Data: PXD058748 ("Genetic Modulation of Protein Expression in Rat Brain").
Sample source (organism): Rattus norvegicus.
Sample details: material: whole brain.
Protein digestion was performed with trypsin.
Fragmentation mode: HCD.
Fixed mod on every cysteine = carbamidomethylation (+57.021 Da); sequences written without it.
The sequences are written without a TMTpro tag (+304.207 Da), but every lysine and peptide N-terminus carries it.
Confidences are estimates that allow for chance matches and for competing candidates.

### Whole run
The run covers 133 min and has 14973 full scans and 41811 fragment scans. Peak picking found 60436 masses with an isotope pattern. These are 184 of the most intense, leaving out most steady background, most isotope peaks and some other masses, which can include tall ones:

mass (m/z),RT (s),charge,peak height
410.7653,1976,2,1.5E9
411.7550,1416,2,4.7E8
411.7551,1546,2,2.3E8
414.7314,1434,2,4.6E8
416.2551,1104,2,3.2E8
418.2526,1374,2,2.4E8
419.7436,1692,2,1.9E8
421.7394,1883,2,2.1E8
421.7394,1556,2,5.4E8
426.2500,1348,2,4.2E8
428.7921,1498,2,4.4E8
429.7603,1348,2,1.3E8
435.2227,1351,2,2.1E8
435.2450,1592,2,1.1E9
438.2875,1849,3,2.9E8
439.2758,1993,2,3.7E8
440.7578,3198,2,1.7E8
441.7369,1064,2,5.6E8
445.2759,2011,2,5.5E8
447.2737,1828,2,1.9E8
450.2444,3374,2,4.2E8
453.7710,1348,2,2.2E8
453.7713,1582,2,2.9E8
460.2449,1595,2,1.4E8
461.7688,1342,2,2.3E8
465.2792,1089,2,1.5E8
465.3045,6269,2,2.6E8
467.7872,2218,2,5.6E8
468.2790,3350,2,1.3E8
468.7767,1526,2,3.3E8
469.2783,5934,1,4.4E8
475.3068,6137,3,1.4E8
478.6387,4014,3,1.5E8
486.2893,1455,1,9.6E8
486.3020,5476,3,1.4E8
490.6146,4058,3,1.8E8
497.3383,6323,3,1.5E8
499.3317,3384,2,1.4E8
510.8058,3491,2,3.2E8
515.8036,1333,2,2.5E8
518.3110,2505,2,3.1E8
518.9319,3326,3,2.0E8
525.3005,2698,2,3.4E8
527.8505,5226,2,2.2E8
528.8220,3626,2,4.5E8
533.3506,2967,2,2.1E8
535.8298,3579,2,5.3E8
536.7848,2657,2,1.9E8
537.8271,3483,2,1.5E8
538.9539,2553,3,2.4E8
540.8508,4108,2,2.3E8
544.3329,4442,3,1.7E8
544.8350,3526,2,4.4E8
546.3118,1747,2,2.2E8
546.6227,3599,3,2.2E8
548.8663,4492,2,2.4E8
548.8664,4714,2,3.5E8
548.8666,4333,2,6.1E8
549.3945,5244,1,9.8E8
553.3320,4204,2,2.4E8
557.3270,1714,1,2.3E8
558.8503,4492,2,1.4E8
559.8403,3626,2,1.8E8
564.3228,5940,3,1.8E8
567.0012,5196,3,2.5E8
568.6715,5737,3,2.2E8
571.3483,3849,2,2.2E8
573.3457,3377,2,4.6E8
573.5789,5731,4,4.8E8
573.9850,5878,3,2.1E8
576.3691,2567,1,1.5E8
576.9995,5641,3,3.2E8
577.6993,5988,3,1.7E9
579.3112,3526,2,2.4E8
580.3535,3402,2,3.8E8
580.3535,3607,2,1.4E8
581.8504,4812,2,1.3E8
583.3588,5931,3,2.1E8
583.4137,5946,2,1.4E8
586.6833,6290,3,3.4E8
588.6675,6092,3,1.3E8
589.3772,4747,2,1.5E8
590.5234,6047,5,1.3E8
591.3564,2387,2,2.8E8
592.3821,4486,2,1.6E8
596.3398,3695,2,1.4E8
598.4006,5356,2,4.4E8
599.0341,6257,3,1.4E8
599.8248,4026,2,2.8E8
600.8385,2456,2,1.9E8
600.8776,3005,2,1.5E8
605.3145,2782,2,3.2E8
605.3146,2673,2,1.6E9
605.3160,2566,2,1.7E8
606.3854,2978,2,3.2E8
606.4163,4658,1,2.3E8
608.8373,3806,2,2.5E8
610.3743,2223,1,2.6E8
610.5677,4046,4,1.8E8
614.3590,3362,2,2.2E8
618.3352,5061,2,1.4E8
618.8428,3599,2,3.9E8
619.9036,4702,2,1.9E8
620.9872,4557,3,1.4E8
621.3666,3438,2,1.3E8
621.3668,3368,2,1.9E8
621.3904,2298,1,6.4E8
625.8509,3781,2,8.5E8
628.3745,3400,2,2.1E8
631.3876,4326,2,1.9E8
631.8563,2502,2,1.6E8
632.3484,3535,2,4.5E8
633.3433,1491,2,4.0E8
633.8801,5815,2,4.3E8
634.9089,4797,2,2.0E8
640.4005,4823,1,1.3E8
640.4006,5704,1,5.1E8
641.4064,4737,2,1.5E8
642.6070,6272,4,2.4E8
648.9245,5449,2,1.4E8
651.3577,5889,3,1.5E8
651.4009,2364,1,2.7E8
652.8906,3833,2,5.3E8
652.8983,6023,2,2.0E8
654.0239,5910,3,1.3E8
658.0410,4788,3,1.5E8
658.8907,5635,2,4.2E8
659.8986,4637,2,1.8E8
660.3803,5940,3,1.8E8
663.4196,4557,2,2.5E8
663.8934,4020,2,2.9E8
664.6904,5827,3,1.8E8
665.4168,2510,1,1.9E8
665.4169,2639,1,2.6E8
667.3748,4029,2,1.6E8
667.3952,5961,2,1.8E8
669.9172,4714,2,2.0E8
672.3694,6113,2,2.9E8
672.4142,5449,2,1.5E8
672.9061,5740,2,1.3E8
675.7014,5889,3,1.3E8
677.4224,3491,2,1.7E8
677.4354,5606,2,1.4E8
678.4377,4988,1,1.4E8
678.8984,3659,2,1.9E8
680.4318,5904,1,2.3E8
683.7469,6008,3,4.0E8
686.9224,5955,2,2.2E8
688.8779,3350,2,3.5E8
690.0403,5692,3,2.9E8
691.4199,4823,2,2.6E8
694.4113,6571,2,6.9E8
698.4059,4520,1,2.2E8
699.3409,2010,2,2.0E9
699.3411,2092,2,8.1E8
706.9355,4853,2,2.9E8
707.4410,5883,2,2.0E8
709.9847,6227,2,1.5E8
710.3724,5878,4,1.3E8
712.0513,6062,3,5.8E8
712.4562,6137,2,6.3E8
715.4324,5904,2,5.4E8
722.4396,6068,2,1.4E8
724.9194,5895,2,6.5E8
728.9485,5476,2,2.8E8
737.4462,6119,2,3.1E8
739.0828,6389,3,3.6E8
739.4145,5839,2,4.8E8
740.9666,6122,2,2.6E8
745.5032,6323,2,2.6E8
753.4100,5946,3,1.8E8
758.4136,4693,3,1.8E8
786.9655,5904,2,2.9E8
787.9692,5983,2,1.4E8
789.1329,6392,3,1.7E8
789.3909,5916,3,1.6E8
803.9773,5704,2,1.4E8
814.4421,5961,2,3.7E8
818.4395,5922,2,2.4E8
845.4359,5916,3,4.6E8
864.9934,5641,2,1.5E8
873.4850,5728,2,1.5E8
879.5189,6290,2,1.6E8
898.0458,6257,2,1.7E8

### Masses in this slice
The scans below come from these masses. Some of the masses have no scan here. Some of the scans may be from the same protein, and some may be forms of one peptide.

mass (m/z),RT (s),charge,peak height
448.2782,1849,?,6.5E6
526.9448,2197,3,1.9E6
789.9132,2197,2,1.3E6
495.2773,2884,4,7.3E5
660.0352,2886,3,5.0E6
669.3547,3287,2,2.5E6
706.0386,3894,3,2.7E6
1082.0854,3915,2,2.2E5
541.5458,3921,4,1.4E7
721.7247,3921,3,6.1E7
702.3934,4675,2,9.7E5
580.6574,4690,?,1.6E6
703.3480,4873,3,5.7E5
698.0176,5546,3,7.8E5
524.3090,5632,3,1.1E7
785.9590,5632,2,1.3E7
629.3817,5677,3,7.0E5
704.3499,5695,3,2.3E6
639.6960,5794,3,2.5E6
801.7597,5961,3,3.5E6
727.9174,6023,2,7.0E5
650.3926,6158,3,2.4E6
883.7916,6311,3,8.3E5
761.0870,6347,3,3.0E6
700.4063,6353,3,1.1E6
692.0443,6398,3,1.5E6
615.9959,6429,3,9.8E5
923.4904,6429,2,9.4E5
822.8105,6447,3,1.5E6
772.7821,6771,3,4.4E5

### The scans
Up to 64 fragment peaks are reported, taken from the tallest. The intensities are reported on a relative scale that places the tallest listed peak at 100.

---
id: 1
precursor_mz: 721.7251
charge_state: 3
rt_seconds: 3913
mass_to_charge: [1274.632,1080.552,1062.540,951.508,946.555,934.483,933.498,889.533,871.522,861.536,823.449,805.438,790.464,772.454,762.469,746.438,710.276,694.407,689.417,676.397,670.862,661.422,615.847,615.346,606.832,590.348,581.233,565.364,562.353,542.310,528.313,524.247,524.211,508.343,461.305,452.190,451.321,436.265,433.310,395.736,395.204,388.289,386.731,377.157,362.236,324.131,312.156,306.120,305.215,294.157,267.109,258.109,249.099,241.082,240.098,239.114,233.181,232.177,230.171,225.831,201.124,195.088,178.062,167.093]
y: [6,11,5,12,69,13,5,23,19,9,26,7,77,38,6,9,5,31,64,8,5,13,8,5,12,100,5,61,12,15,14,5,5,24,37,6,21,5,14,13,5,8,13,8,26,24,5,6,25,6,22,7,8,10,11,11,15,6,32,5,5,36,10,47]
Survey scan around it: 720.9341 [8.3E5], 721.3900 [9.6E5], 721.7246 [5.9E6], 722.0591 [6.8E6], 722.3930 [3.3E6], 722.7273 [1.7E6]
Assignments:
ion	m/z
y1 +K	451.321
y2 +G	508.343
y3 +G	565.364
y4 +E	694.407
y5 +E	823.449
y6 +Q	951.508
y7 +E	1080.552
y9 +GH	1274.632
b1 +G	362.236
b2 +V	461.305
b3 +E	590.348
b4 +V	689.417
b5 +T	790.464
b6 +V	889.533
b7 +G	946.555
b8(2+) +H	542.310
b9(2+) +E	606.832
b10(2+) +Q	670.862
y4-H2O	676.397
y5-H2O	805.438
y6-H2O	933.498
y6-NH3	934.483
y7-H2O	1062.540
b5-H2O	772.454
b6-H2O	871.522
a2	433.310
a3	562.353
a4	661.422
a5	762.469
a6	861.536
internal GH-CO	167.093
internal GH	195.088
internal VT	201.124
internal HE-CO	239.114
internal EQ-H2O	240.098
internal HE-H2O	249.099
internal EQ	258.109
internal HE	267.109
internal VGH	294.157
internal GHE-H2O	306.120
internal GHE	324.131
internal TVGH	395.204
internal GHEQ	452.190
internal HEQE	524.211
whole tag	305.215
Proposed peptide: GVEVTVGHEQEEGGK
How sure: 99%

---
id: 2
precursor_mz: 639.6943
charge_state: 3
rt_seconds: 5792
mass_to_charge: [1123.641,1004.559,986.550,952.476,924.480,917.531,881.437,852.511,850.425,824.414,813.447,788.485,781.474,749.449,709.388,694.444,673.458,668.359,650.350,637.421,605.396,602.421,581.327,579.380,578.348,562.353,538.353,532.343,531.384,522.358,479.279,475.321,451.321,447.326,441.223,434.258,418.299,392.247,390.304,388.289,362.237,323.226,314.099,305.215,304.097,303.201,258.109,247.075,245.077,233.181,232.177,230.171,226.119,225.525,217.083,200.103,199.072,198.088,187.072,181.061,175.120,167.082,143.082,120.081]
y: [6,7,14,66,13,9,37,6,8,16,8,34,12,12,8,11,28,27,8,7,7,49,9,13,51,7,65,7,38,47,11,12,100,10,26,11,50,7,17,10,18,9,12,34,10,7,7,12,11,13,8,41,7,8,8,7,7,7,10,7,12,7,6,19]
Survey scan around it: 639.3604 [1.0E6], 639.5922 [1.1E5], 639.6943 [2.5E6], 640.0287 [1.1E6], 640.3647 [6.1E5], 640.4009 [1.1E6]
Assignments:
ion	m/z
y1 +K	451.321
y2 +S	538.353
y3 +V	637.421
y4 +G	694.444
y5 +S	781.474
y6 +A	852.511
b1 +S	392.247
b2 +S	479.279
b3 +V	578.348
b4 +M	709.388
b5 +D	824.414
b6 +G	881.437
b7 +A	952.476
a7	924.480
internal MDG	304.097
whole tag	305.215
Proposed peptide: SSVMDGAIASGVSK
How sure: 99%

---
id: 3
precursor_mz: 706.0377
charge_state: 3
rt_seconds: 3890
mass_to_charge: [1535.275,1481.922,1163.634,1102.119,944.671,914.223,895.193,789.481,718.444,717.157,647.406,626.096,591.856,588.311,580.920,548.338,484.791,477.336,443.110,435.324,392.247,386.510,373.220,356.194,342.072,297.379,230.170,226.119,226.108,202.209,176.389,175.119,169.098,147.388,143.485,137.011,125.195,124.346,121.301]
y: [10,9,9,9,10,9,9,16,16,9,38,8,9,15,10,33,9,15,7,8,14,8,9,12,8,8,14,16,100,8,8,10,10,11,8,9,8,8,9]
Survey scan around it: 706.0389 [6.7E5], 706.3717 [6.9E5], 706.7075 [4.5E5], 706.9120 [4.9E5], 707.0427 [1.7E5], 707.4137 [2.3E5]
Assignments:
ion	m/z
y1 +R	175.119
y3 +PT	373.220
y6 +GSA	588.311
b1 +S	392.247
b3 +VG	548.338
b4 +V	647.406
b5 +A	718.444
b6 +A	789.481
y3-NH3	356.194
internal PAG	226.119
Proposed peptide: SVGVAAPAGGQEAEGSAPTR
How sure: 90%

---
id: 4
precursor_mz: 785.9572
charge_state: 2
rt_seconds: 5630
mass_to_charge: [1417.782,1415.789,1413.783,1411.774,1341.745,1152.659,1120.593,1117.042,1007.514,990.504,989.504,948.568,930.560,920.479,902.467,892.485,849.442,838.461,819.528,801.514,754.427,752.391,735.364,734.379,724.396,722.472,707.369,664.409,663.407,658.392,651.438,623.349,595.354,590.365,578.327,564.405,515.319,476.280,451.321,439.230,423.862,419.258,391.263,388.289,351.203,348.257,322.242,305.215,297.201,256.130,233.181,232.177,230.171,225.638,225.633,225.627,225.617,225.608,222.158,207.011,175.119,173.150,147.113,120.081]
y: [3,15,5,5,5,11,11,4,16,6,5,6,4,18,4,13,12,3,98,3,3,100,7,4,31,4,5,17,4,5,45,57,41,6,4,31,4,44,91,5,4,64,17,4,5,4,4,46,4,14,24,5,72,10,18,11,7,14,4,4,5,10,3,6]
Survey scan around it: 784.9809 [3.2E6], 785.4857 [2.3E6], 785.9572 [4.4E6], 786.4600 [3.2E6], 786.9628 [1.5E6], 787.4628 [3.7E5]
Assignments:
ion	m/z
y1 +K	451.321
y2 +L	564.405
y3 +S	651.438
y4 +A	722.472
y5 +P	819.528
y6 +E	948.568
y8 +GF	1152.659
b1 +N	419.258
b2 +G	476.280
b3 +F	623.349
b4 +E	752.391
b5 +P	849.442
b6 +A	920.479
b7 +S	1007.514
b8 +L	1120.593
y5-H2O	801.514
y6-H2O	930.560
b4-H2O	734.379
b4-NH3	735.364
b6-H2O	902.467
b7-H2O	989.504
a1	391.263
a3	595.354
a4	724.396
a6	892.485
internal PAS	256.130
imm. F	120.081
whole tag	305.215
Proposed peptide: NGFEPASLK
How sure: 99%

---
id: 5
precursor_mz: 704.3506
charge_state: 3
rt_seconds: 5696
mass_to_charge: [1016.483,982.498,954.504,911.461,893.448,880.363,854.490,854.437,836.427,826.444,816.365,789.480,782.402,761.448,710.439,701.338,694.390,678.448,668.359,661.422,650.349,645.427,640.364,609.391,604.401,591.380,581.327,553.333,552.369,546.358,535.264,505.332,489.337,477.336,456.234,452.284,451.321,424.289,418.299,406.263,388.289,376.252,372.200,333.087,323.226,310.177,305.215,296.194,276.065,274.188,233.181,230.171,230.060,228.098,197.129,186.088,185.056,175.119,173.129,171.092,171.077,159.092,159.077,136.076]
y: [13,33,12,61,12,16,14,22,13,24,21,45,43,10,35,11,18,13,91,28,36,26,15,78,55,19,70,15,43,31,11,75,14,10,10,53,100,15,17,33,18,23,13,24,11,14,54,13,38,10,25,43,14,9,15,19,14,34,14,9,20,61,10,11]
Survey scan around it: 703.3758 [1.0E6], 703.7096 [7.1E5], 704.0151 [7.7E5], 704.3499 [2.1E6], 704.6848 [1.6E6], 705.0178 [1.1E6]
Assignments:
ion	m/z
y1 +K	451.321
y2 +T	552.369
y3 +G	609.391
y4 +T	710.439
y6 +GS	854.490
b1 +F	452.284
b2 +E	581.327
b3 +S	668.359
b4 +W	854.437
b5 +G	911.461
b6 +A	982.498
y3-H2O	591.380
y3-H2O(2+)	296.194
b3-H2O	650.349
b4-H2O	836.427
b5-H2O	893.448
a1	424.289
a2	553.333
a3	640.364
a4	826.444
a6	954.504
internal TG	159.077
internal CD	276.065
internal CDG	333.087
imm. W	159.092
whole tag	305.215
Proposed peptide: FESWGACDGSTGTK
How sure: 99%

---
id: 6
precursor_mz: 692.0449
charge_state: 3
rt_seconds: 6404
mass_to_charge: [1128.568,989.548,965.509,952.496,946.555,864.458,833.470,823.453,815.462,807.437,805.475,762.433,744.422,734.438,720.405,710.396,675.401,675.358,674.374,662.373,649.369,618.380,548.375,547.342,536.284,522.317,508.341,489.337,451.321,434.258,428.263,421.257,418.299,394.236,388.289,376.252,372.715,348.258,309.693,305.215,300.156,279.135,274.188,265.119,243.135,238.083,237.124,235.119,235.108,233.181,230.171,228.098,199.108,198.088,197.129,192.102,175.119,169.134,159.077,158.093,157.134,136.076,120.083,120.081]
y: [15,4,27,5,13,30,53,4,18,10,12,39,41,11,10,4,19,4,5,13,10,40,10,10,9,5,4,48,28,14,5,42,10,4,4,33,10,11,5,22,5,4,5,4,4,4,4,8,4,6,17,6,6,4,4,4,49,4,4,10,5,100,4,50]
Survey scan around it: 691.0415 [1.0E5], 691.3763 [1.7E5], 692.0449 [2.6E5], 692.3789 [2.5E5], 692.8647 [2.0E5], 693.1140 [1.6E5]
Assignments:
ion	m/z
y1 +R	175.119
y2 +V	274.188
y3 +F	421.257
y4 +D	536.284
y5 +L	649.369
y6 +A	720.405
y7 +S	807.437
y8 +G	864.458
y9 +T	965.509
y10 +Y	1128.568
b1 +A	376.252
b2 +L	489.337
b3 +E	618.380
b4 +G	675.401
b5 +S	762.433
b6 +A	833.470
b7 +L	946.555
y1-NH3	158.093
b5-H2O	744.422
b6-H2O	815.462
a1	348.258
a5	734.438
a6	805.475
internal SA	159.077
internal YT-CO	237.124
internal LE	243.135
internal YT	265.119
internal LEG	300.156
imm. F	120.081
imm. Y	136.076
whole tag	305.215
Proposed peptide: ALEGSALYTGSALDFVR
How sure: 99%

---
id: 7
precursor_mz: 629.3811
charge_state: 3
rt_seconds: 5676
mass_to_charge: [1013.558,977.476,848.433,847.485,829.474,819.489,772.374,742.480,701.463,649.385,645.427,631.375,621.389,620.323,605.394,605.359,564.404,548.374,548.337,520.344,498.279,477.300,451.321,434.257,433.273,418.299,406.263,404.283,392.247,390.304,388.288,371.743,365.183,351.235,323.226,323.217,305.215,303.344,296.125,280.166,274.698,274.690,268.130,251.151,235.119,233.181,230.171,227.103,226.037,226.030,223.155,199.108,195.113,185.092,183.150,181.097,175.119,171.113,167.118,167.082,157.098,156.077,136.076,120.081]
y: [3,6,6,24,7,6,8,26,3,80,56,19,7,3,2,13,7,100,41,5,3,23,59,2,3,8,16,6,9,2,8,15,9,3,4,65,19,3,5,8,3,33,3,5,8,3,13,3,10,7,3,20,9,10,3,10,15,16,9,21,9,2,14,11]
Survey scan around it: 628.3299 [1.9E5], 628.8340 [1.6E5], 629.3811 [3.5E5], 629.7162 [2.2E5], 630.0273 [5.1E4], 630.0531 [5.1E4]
Assignments:
ion	m/z
y1 +K	451.321
y2 +P	548.374
y2(2+)	274.690
y3 +P	645.427
y3(2+)	323.217
y4 +P	742.480
y4(2+)	371.743
b1 +T	406.263
b2 +A	477.300
b3 +A	548.337
b4 +T	649.385
b6 +PT	847.485
b4-H2O	631.375
b6-H2O	829.474
b8-H2O	1013.558
a3	520.344
a4	621.389
a6	819.489
internal PS-CO	157.098
internal PS-H2O	167.082
internal PP-CO	167.118
internal TP-CO	171.113
internal TP-H2O	181.097
internal PS	185.092
internal PP	195.113
internal TP	199.108
whole tag	305.215
Proposed peptide: TAATPTPSLPPPK
How sure: 99%

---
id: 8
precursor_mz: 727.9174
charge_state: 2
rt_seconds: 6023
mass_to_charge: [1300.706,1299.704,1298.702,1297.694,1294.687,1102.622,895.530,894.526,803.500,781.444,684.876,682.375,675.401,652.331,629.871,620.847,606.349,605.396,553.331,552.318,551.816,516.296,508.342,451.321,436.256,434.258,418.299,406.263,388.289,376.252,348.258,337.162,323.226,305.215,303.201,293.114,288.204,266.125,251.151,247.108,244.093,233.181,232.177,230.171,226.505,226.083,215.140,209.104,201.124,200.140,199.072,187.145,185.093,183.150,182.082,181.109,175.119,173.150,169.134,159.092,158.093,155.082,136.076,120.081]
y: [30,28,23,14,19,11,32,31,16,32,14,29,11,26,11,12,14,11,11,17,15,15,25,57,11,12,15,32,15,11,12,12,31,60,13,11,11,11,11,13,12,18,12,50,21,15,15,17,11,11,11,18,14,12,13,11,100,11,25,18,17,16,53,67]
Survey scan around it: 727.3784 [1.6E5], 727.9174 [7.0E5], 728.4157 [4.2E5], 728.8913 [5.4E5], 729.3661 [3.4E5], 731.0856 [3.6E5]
Assignments:
ion	m/z
y1 +R	175.119
y2 +L	288.204
y7	803.500
b1 +M	436.256
b3 +SE	652.331
y1-NH3	158.093
whole tag	305.215
Proposed peptide: MSELSTITLR
How sure: 90%

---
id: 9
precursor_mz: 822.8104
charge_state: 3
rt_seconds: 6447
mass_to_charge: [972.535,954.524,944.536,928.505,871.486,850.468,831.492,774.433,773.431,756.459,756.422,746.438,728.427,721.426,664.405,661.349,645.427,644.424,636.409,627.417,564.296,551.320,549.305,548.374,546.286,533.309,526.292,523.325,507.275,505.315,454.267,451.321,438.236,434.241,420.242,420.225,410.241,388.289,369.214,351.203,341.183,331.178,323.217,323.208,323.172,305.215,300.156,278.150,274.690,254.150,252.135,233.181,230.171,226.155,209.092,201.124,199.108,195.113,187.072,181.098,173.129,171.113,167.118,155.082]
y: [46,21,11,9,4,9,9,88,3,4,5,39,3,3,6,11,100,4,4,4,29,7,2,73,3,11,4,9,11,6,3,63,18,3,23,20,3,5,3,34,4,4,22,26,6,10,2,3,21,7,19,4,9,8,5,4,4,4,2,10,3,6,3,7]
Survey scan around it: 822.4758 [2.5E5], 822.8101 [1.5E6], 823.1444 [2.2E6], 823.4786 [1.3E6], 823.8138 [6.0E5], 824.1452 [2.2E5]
Assignments:
ion	m/z
y1 +K	451.321
y2 +P	548.374
y2(2+)	274.690
y3 +P	645.427
y3(2+)	323.217
y5 +GE	831.492
b1 +D	420.242
b2 +S	507.275
b3 +G	564.296
b4 +P	661.349
b5 +L	774.433
b6 +P	871.486
b7 +T	972.535
y3-H2O	627.417
y4-H2O	756.459
b3-H2O	546.286
b5-H2O	756.422
b7-H2O	954.524
a5	746.438
a7	944.536
internal GP	155.082
internal PP-CO	167.118
internal LG	171.113
internal SL-CO	173.129
internal PT-H2O	181.098
internal GE	187.072
internal PP	195.113
internal PT	199.108
internal SL	201.124
internal PPG	252.135
internal PGV	254.150
internal LGE	300.156
internal PGVS	341.183
internal PPGV	351.203
internal PPGVS	438.236
internal PGVSL	454.267
internal PTPPGV	549.305
internal PPGVSL	551.320
whole tag	305.215
Proposed peptide: DSGPLPTPPGVSLLGEPPK
How sure: 99%

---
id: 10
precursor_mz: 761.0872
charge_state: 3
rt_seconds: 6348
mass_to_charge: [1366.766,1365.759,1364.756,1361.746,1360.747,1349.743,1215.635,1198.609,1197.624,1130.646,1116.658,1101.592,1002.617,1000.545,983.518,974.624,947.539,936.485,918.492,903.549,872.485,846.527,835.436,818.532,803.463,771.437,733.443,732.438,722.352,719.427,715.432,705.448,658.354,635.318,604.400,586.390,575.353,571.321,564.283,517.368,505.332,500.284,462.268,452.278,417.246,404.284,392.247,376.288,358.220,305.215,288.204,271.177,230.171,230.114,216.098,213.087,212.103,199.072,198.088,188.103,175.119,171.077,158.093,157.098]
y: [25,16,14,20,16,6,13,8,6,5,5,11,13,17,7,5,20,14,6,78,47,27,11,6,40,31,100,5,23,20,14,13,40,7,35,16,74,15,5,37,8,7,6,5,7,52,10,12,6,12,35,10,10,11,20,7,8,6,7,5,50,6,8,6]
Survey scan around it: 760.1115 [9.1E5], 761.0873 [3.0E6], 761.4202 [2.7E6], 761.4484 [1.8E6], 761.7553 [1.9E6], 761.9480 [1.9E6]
Assignments:
ion	m/z
y1 +R	175.119
y2 +I	288.204
y3 +E	417.246
y4 +M[+15.9949]	564.283
y5 +A	635.318
y6 +S	722.352
y7 +L	835.436
y8 +T	936.485
b1 +V	404.284
b2 +L	517.368
b3 +S	604.400
b4 +E	733.443
b5 +L	846.527
b6 +G	903.549
b7 +V	1002.617
b8 +N	1116.658
y1-NH3	158.093
y2-NH3	271.177
y4-CH4SO	500.284
y5-CH4SO	571.321
y6-CH4SO	658.354
y7-CH4SO	771.437
y8-CH4SO	872.485
y9-CH4SO	1000.545
y10-CH4SO	1101.592
y11-CH4SO	1215.635
b3-H2O	586.390
b4-H2O	715.432
a1	376.288
a4	705.448
a5	818.532
a7	974.624
internal GV	157.098
internal NT-CO	188.103
internal NT-H2O	198.088
internal TQ-H2O	212.103
internal NT	216.098
internal TQ	230.114
whole tag	305.215
Proposed peptide: VLSELGVNTQTLSAM[+15.9949]EIR
How sure: 99%

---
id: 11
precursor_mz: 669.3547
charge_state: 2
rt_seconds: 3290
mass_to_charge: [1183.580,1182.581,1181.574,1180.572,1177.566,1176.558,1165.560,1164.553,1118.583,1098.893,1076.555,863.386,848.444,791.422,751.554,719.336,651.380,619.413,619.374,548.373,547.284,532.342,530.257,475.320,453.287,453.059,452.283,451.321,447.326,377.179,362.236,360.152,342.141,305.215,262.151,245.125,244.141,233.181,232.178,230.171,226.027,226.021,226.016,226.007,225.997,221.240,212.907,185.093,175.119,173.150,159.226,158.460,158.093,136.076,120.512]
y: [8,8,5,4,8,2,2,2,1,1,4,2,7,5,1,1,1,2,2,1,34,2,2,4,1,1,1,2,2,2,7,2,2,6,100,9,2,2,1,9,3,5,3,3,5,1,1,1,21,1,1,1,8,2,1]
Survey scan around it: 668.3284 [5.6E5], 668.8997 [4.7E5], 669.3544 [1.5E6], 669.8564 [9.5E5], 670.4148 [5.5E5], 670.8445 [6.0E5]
Assignments:
ion	m/z
y1 +R	175.119
y2 +S	262.151
y3 +D	377.179
y5 +GL	547.284
y7 +GD	719.336
y9 +GS	863.386
b1 +G	362.236
b2 +L	475.320
b3 +G	532.342
b4 +S	619.374
b6 +GD	791.422
b7 +G	848.444
b9 +LD	1076.555
y1-NH3	158.093
y2-H2O	244.141
y2-NH3	245.125
y3-NH3	360.152
y5-NH3	530.257
a2	447.326
whole tag	305.215
Proposed peptide: GLGSGDGLDSR
How sure: 99%

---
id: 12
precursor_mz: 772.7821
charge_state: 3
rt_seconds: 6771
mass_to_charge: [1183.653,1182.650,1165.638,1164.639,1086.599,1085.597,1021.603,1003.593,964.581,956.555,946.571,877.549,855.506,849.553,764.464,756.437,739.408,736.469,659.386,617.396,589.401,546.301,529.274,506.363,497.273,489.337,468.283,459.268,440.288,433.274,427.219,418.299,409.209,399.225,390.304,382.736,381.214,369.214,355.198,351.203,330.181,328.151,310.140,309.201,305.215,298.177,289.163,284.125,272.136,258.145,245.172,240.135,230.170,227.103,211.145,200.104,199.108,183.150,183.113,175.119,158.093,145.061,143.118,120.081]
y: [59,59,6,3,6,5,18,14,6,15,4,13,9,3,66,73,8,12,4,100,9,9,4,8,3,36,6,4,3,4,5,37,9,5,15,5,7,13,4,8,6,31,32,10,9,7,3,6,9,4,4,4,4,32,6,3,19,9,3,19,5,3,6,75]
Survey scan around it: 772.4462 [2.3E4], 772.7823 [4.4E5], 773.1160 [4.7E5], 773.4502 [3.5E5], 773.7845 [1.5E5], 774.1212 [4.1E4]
Assignments:
ion	m/z
y1 +R	175.119
y2 +N	289.163
y4 +AV	459.268
y5 +S	546.301
y6 +L	659.386
y7 +P	756.437
y8 +V	855.506
y9 +T	956.555
y10 +E	1085.597
y11 +P	1182.650
b1 +I	418.299
b2 +A	489.337
b3 +Q	617.396
b4 +F	764.464
b5 +L	877.549
b6 +S	964.581
b7 +G	1021.603
y1-NH3	158.093
y2-NH3	272.136
y5-NH3	529.274
y7-NH3	739.408
y11-H2O	1164.639
b6-H2O	946.571
b7-H2O	1003.593
a1	390.304
a3	589.401
a4	736.469
a5	849.553
internal SG	145.061
internal IP-CO	183.150
internal PE-CO	199.108
internal AQ	200.104
internal IP	211.145
internal PE	227.103
internal LSG-H2O	240.135
internal LSG	258.145
internal TVP	298.177
internal PET-H2O	310.140
internal PET	328.151
internal SGIP	355.198
internal PLSA	369.214
internal PETV	427.219
internal PLSAV	468.283
imm. F	120.081
whole tag	305.215
y10 iso1	1086.599
y11 iso1	1183.653
Proposed peptide: IAQFLSGIPETVPLSAVNR
How sure: 99%

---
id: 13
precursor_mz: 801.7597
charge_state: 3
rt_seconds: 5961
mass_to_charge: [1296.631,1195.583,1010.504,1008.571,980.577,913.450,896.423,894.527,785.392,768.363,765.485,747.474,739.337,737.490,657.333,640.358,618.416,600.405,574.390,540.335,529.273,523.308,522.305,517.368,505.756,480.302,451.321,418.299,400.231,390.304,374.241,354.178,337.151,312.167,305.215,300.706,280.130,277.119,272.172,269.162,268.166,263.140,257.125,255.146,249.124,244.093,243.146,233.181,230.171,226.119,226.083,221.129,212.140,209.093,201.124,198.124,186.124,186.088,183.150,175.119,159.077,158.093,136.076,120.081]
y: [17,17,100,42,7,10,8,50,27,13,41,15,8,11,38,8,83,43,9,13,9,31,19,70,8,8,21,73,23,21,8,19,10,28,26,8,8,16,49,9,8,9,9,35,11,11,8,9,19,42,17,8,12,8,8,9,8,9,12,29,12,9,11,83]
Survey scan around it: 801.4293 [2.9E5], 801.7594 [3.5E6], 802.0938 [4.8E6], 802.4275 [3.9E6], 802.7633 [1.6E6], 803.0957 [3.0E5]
Assignments:
ion	m/z
y1 +R	175.119
y2 +P	272.172
y3 +Q	400.231
y4 +E	529.273
y6 +GA	657.333
y7 +Q	785.392
y8 +Q	913.450
y9 +P	1010.504
y9(2+)	505.756
y11 +GQ	1195.583
y12 +T	1296.631
b1 +L	418.299
b2 +V	517.368
b3 +T	618.416
b4 +F	765.485
b5 +E	894.527
b6 +N	1008.571
y1-NH3	158.093
y2-NH3	255.146
y7-NH3	768.363
y8-NH3	896.423
b3-H2O	600.405
b4-H2O	747.474
a1	390.304
a4	737.490
a6	980.577
internal TG	159.077
internal GQ	186.088
internal QP-CO	198.124
internal VT	201.124
internal TF-CO	221.129
internal EN-H2O	226.083
internal QP	226.119
internal EN	244.093
internal TF	249.124
internal QQ	257.125
internal FE	277.119
internal QPQ	354.178
imm. F	120.081
whole tag	305.215
Proposed peptide: LVTFENVTGQPQQGAEQPR
How sure: 99%

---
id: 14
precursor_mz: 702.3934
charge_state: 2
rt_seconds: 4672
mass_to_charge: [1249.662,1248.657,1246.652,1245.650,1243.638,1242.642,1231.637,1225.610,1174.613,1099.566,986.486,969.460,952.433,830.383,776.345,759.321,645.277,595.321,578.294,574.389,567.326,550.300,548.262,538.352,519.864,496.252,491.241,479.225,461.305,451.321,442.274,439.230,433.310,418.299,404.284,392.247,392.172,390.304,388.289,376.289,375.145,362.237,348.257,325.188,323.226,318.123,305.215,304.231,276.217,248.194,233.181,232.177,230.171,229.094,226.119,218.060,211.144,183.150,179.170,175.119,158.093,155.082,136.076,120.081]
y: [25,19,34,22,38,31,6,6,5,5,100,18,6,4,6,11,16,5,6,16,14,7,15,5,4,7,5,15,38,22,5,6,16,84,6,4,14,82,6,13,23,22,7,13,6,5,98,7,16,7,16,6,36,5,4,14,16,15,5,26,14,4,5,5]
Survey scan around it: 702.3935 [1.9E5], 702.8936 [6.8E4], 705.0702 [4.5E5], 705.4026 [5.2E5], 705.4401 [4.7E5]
Assignments:
ion	m/z
y1 +R	175.119
y3 +GC	392.172
y4 +V	491.241
y5 +G	548.262
y7 +NN	776.345
y9 +PL	986.486
b1 +I	418.299
y1-NH3	158.093
y2-NH3	318.123
y3-NH3	375.145
y6-NH3	645.277
y7-NH3	759.321
y9-NH3	969.460
a1	390.304
internal PLN	325.188
internal PLNN	439.230
internal PLNNG	496.252
internal PLNNGV	595.321
whole tag	305.215
Proposed peptide: IPLNNGVGCR
How sure: 99%

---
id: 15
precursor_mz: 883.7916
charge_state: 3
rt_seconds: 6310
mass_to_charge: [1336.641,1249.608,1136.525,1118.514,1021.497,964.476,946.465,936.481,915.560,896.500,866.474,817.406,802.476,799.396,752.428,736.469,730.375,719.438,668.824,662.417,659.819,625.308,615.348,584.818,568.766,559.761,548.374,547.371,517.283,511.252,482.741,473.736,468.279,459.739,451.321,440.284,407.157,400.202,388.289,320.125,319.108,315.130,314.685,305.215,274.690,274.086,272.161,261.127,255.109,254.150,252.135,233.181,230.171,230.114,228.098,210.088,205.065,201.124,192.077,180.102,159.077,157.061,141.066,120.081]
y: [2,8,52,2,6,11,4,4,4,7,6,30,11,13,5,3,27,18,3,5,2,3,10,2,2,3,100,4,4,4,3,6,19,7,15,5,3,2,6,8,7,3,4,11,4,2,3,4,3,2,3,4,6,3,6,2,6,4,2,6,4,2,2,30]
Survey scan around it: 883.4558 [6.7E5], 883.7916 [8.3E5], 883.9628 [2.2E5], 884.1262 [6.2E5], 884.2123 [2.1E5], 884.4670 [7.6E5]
Assignments:
ion	m/z
y1 +K	451.321
y2 +P	548.374
y2(2+)	274.690
b4	817.406
b4-H2O	799.396
imm. F	120.081
whole tag	305.215
Proposed peptide: DYSFEEPNTEDLLMLPK
How sure: 40%
Not ruled out: another sequence or form (confidence 60%)

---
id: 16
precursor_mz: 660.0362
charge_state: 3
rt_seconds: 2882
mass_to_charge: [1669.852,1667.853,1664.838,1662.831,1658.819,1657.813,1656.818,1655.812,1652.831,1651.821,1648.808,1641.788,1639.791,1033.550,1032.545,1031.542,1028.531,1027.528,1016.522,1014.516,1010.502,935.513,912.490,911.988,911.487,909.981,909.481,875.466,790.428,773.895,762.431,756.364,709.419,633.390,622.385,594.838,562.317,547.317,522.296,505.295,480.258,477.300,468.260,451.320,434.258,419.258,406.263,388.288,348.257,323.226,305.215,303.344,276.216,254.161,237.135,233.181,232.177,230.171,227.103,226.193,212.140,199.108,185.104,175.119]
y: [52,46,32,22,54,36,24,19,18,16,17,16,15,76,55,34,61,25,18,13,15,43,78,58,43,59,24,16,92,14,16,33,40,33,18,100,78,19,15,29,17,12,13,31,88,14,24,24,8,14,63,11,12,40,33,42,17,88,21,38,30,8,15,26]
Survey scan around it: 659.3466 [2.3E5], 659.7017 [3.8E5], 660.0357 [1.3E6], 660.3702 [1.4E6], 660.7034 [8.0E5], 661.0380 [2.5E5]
Assignments:
ion	m/z
y1 +K	451.320
y3 +GN	622.385
y4 +S	709.419
y6 +PE	935.513
y6(2+)	468.260
y8(2+) +PR	594.838
b1 +E	434.258
b2 +A	505.295
b3 +G	562.317
b5 +VE	790.428
b7(2+) +PR	522.296
a1	406.263
a2	477.300
a5	762.431
internal EPRP	480.258
whole tag	305.215
Proposed peptide: EAGVEPRPESGNK
How sure: 99%

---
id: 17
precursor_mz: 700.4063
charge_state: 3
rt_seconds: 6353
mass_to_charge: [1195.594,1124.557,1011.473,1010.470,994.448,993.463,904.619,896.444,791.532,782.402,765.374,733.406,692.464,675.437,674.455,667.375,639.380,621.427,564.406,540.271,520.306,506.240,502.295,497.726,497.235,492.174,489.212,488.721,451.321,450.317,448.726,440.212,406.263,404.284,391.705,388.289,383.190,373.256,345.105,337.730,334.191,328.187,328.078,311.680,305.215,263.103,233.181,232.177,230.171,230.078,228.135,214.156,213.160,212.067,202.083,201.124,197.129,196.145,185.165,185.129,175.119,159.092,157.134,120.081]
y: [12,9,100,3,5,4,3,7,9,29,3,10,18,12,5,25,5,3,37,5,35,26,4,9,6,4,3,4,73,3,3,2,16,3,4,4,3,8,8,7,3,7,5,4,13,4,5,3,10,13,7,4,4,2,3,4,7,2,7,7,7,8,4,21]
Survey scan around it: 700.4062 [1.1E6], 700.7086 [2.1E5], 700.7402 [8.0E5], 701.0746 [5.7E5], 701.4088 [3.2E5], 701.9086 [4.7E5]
Assignments:
ion	m/z
y1 +K	451.321
y2 +L	564.406
y3 +Q	692.464
y4 +V	791.532
y5 +L	904.619
b1 +T	406.263
b2 +N	520.306
b3 +F	667.375
b4 +D	782.402
b5 +N	896.444
b6 +D	1011.473
b7 +I	1124.557
b8 +A	1195.594
y3-H2O	674.455
y3-NH3	675.437
b2-H2O	502.295
b4-NH3	765.374
b6-H2O	993.463
b6-NH3	994.448
a3	639.380
internal IA-CO	157.134
internal IA	185.129
internal LV-CO	185.165
internal DN-CO	202.083
internal LV	213.160
internal VQ	228.135
internal DN	230.078
internal FD	263.103
internal DND	345.105
internal FDND	492.174
imm. F	120.081
whole tag	305.215
Proposed peptide: TNFDNDIALVQLK
How sure: 99%

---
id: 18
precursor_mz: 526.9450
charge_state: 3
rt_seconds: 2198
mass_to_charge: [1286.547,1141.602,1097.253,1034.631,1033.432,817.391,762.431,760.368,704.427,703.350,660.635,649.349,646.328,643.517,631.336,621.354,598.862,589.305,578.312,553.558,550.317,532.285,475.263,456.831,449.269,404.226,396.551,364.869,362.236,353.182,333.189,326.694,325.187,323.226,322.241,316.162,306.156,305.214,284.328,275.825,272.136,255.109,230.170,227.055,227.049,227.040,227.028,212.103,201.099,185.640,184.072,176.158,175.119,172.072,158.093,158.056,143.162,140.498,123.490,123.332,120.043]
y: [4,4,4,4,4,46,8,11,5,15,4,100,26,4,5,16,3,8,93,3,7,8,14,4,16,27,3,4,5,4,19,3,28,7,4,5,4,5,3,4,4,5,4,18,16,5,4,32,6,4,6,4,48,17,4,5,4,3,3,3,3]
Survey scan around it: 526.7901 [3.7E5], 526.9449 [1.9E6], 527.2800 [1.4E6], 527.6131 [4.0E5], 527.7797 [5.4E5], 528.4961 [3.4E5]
Assignments:
ion	m/z
y1 +R	175.119
y3 +GT	333.189
y4 +A	404.226
y5 +A	475.263
y6 +G	532.285
y7 +G	589.305
y8 +G	646.328
y9 +G	703.350
y10 +G	760.368
y11 +G	817.391
b1 +G	362.236
b2 +S	449.269
b3 +E	578.312
b4 +A	649.349
b5 +L	762.431
y1-NH3	158.093
y3-NH3	316.162
b4-H2O	631.336
a3	550.317
a4	621.354
internal GGG	172.072
whole tag	305.214
Proposed peptide: GSEALGGGGGGAAGTR
How sure: 99%

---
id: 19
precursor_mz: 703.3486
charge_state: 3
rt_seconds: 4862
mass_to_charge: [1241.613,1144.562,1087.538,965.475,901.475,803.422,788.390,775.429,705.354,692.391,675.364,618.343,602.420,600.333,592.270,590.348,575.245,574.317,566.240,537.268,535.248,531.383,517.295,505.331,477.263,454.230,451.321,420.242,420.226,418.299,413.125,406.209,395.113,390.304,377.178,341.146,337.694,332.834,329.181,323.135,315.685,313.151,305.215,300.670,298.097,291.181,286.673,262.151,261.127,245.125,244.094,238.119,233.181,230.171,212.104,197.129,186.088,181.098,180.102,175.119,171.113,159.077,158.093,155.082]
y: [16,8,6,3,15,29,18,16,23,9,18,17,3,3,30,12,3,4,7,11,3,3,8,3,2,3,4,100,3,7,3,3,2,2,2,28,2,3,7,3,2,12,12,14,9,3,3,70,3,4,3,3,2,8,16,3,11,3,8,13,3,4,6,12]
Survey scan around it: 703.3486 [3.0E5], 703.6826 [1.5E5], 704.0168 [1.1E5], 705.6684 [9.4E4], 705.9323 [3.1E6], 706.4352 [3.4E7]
Assignments:
ion	m/z
y1 +R	175.119
y2 +S	262.151
y3 +D	377.178
y5 +GT	535.248
y6 +G	592.270
y7 +L	705.354
y9 +LM[+15.9949]	965.475
b1 +D	420.242
b2 +P	517.295
b3 +T	618.343
b4 +G	675.364
b5 +Q	803.422
y1-NH3	158.093
y2-NH3	245.125
y6-NH3	575.245
y8-CH4SO	788.390
y9-CH4SO	901.475
y11-CH4SO	1087.538
y12-CH4SO	1144.562
y13-CH4SO	1241.613
b3-H2O	600.333
a3	590.348
a5	775.429
internal PG	155.082
internal TG	159.077
internal LG	171.113
internal GQ	186.088
internal PGG	212.104
internal GGE	244.094
internal LM[+15.9949]	261.127
internal LGGT	329.181
internal PGGE	341.146
internal PGGEL	454.230
whole tag	305.215
Proposed peptide: DPTGQPGGELM[+15.9949]LGGTDSR
How sure: 99%

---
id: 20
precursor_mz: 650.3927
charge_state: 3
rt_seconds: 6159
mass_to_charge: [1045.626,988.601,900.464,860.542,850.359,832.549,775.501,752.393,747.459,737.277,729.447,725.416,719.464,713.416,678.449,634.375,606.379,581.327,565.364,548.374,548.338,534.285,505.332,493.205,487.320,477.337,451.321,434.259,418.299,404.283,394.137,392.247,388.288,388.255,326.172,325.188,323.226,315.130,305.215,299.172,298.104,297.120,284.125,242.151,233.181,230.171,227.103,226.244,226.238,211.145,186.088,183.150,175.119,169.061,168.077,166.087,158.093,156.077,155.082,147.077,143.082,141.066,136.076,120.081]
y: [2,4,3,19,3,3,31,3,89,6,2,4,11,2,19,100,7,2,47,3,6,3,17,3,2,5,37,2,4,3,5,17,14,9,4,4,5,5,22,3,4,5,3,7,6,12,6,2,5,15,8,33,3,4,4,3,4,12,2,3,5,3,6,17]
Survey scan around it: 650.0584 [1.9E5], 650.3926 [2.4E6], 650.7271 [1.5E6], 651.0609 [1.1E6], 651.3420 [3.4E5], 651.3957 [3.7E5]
Assignments:
ion	m/z
y1 +K	451.321
y2 +N	565.364
y3 +L	678.449
y4 +P	775.501
y4(2+)	388.255
b1 +S	392.247
b2 +L	505.332
b3 +E	634.375
b4 +L	747.459
b5 +I	860.542
b6 +Q	988.601
b7 +G	1045.626
y2-NH3	548.338
b2-H2O	487.320
b4-H2O	729.447
a2	477.337
a3	606.379
a4	719.464
a5	832.549
internal QG-CO	158.093
internal PL-CO	183.150
internal QG	186.088
internal PL	211.145
internal EP	227.103
internal IQ	242.151
internal GEP	284.125
internal QGE-H2O	297.120
internal IQG	299.172
internal QGE	315.130
internal PLN	325.188
whole tag	305.215
Proposed peptide: SLELIQGEPLNK
How sure: 99%

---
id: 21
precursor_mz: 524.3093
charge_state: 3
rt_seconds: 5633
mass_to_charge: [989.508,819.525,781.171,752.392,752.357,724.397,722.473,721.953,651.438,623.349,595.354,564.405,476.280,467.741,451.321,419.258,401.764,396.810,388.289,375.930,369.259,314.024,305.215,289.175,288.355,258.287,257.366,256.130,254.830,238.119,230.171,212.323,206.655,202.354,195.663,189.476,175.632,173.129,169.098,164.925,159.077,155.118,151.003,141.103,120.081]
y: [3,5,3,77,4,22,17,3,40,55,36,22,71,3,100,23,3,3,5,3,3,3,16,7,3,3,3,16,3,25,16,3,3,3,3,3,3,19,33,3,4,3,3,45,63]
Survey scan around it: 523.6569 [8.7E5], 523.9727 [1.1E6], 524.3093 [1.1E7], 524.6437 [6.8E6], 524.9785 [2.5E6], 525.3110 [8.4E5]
Same neutral mass as scan 4, at another charge and at about the same time. The peaks in common include that scan's b2, b3, b4, y1, y2, y3, y4 and y5.
Assignments:
ion	m/z
y1 +K	451.321
y2 +L	564.405
y3 +S	651.438
y4 +A	722.473
y5 +P	819.525
b1 +N	419.258
b2 +G	476.280
b3 +F	623.349
b4 +E	752.392
b7-H2O	989.508
a3	595.354
a4	724.397
internal PA-CO	141.103
internal AS	159.077
internal PA	169.098
internal PAS-H2O	238.119
internal PAS	256.130
imm. F	120.081
whole tag	305.215
Proposed peptide: NGFEPASLK
How sure: 99%

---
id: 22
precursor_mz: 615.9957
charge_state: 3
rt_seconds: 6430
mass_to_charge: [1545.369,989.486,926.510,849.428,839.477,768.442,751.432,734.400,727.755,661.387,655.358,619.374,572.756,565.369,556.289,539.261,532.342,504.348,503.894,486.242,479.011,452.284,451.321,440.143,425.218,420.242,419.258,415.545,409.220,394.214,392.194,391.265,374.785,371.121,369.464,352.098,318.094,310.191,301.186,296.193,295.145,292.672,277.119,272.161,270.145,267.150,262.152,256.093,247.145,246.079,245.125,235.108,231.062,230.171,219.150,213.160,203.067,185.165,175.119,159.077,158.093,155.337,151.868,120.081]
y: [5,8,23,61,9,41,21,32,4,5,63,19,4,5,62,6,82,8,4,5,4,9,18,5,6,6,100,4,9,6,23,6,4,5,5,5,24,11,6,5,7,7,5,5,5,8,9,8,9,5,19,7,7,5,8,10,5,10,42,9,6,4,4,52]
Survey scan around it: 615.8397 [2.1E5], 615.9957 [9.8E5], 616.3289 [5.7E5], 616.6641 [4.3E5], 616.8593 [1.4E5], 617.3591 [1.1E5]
Assignments:
ion	m/z
y1 +R	175.119
y2 +S	262.152
y3 +F	409.220
y4 +F	556.289
y5 +V	655.358
y6 +L	768.442
y7 +A	839.477
y7(2+)	420.242
y8 +S	926.510
b1 +N	419.258
b2 +L	532.342
b3 +S	619.374
b4 +D	734.400
b5 +D	849.428
y1-NH3	158.093
y2-NH3	245.125
y3-NH3	392.194
y4-NH3	539.261
b7-H2O	989.486
a1	391.265
a2	504.348
internal AS	159.077
internal LV-CO	185.165
internal SD	203.067
internal LV	213.160
internal VF-CO	219.150
internal DD	231.062
internal FS	235.108
internal VF	247.145
internal FF-CO	267.150
internal SAL	272.161
internal FF	295.145
internal SDD	318.094
internal VFF	394.214
imm. F	120.081
Proposed peptide: NLSDDASALVFFSR
How sure: 99%

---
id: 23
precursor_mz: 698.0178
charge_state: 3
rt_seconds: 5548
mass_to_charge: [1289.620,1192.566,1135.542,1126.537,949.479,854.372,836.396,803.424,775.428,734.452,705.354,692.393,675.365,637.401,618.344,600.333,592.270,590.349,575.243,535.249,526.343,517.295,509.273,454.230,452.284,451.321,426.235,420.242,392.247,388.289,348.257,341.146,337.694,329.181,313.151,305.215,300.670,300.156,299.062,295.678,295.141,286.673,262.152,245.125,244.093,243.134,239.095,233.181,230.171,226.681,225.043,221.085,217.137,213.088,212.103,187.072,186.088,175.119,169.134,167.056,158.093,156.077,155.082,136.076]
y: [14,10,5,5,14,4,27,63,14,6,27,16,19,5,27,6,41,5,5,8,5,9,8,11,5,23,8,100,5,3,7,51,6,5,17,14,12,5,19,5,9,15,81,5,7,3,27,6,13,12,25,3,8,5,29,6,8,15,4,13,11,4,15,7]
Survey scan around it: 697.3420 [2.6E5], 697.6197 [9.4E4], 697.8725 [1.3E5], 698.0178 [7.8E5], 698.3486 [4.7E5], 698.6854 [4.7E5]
Against scan 19, the neutral mass is about 15.99 Da lighter. The peaks in common include that scan's b3, b4, b5, y1, y2, y5, y6 and y7. Shifted by that mass: that scan's y9 to 949.479.
Assignments:
ion	m/z
y1 +R	175.119
y2 +S	262.152
y5 +GTD	535.249
y6 +G	592.270
y7 +L	705.354
y8 +M	836.396
y9 +L	949.479
y11 +GE	1135.542
y12 +G	1192.566
y13 +P	1289.620
b1 +D	420.242
b2 +P	517.295
b3 +T	618.344
b4 +G	675.365
b5 +Q	803.424
y1-NH3	158.093
y2-NH3	245.125
y6-NH3	575.243
b3-H2O	600.333
b9-NH3	1126.537
a1	392.247
a3	590.349
a5	775.428
internal PG	155.082
internal GQ	186.088
internal GE	187.072
internal PGG	212.103
internal EL	243.134
internal GGE	244.093
internal GEL	300.156
internal LGGT	329.181
internal PGGE	341.146
internal PGGEL	454.230
whole tag	305.215
Proposed peptide: DPTGQPGGELMLGGTDSR
How sure: 99%

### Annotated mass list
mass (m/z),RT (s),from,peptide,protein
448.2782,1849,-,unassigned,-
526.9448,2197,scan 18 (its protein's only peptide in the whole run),GSEALGGGGGGAAGTR,Slc6a11 (rests on one peptide)
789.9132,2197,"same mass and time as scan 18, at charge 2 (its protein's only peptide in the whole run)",GSEALGGGGGGAAGTR,Slc6a11 (rests on one peptide)
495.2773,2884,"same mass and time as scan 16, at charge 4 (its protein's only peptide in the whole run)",EAGVEPRPESGNK,Alg9 (rests on one peptide)
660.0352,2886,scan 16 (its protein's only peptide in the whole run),EAGVEPRPESGNK,Alg9 (rests on one peptide)
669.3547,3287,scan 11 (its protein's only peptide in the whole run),GLGSGDGLDSR,Rnf34 (rests on one peptide)
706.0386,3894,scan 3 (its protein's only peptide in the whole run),SVGVAAPAGGQEAEGSAPTR,Matk (rests on one peptide)
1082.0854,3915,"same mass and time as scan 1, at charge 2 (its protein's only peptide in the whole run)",GVEVTVGHEQEEGGK,"ES1 protein homolog, mitochondrial (P56571) (rests on one peptide)"
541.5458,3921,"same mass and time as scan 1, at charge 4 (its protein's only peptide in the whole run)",GVEVTVGHEQEEGGK,"ES1 protein homolog, mitochondrial (P56571) (rests on one peptide)"
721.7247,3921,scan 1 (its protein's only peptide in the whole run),GVEVTVGHEQEEGGK,"ES1 protein homolog, mitochondrial (P56571) (rests on one peptide)"
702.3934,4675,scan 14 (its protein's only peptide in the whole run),IPLNNGVGCR,Ergic1 (rests on one peptide)
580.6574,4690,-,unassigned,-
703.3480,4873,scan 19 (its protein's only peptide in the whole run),DPTGQPGGELM[+15.9949]LGGTDSR,Ctsd (rests on one peptide)
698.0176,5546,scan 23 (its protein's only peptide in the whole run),DPTGQPGGELMLGGTDSR,Ctsd (rests on one peptide)
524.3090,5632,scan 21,NGFEPASLK,Myh9
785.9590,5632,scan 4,NGFEPASLK,Myh9
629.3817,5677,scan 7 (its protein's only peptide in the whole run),TAATPTPSLPPPK,Mctp1 (rests on one peptide)
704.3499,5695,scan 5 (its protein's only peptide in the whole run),FESWGACDGSTGTK,Mdk (rests on one peptide)
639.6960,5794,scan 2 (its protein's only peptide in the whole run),SSVMDGAIASGVSK,Wdr20 (rests on one peptide)
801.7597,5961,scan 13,LVTFENVTGQPQQGAEQPR,Sec31a
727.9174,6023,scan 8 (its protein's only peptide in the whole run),MSELSTITLR,Adcyap1r1 (rests on one peptide)
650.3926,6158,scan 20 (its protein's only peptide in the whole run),SLELIQGEPLNK,Ankhd1 (rests on one peptide)
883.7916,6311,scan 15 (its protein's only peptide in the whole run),DYSFEEPNTEDLLMLPK (only a guess),"Mastl, if the peptide is right (rests on one peptide)"
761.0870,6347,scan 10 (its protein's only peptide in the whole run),VLSELGVNTQTLSAM[+15.9949]EIR,Iars2 (rests on one peptide)
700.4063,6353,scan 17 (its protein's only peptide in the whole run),TNFDNDIALVQLK,C1s (rests on one peptide)
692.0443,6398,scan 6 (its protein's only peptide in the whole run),ALEGSALYTGSALDFVR,Col6a3 (rests on one peptide)
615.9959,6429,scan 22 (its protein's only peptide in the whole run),NLSDDASALVFFSR,Naga (rests on one peptide)
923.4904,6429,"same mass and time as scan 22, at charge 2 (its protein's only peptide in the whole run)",NLSDDASALVFFSR,Naga (rests on one peptide)
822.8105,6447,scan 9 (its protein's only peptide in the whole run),DSGPLPTPPGVSLLGEPPK,Raver1 (rests on one peptide)
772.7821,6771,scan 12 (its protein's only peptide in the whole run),IAQFLSGIPETVPLSAVNR,Acaa1a (or a close relative) (rests on one peptide)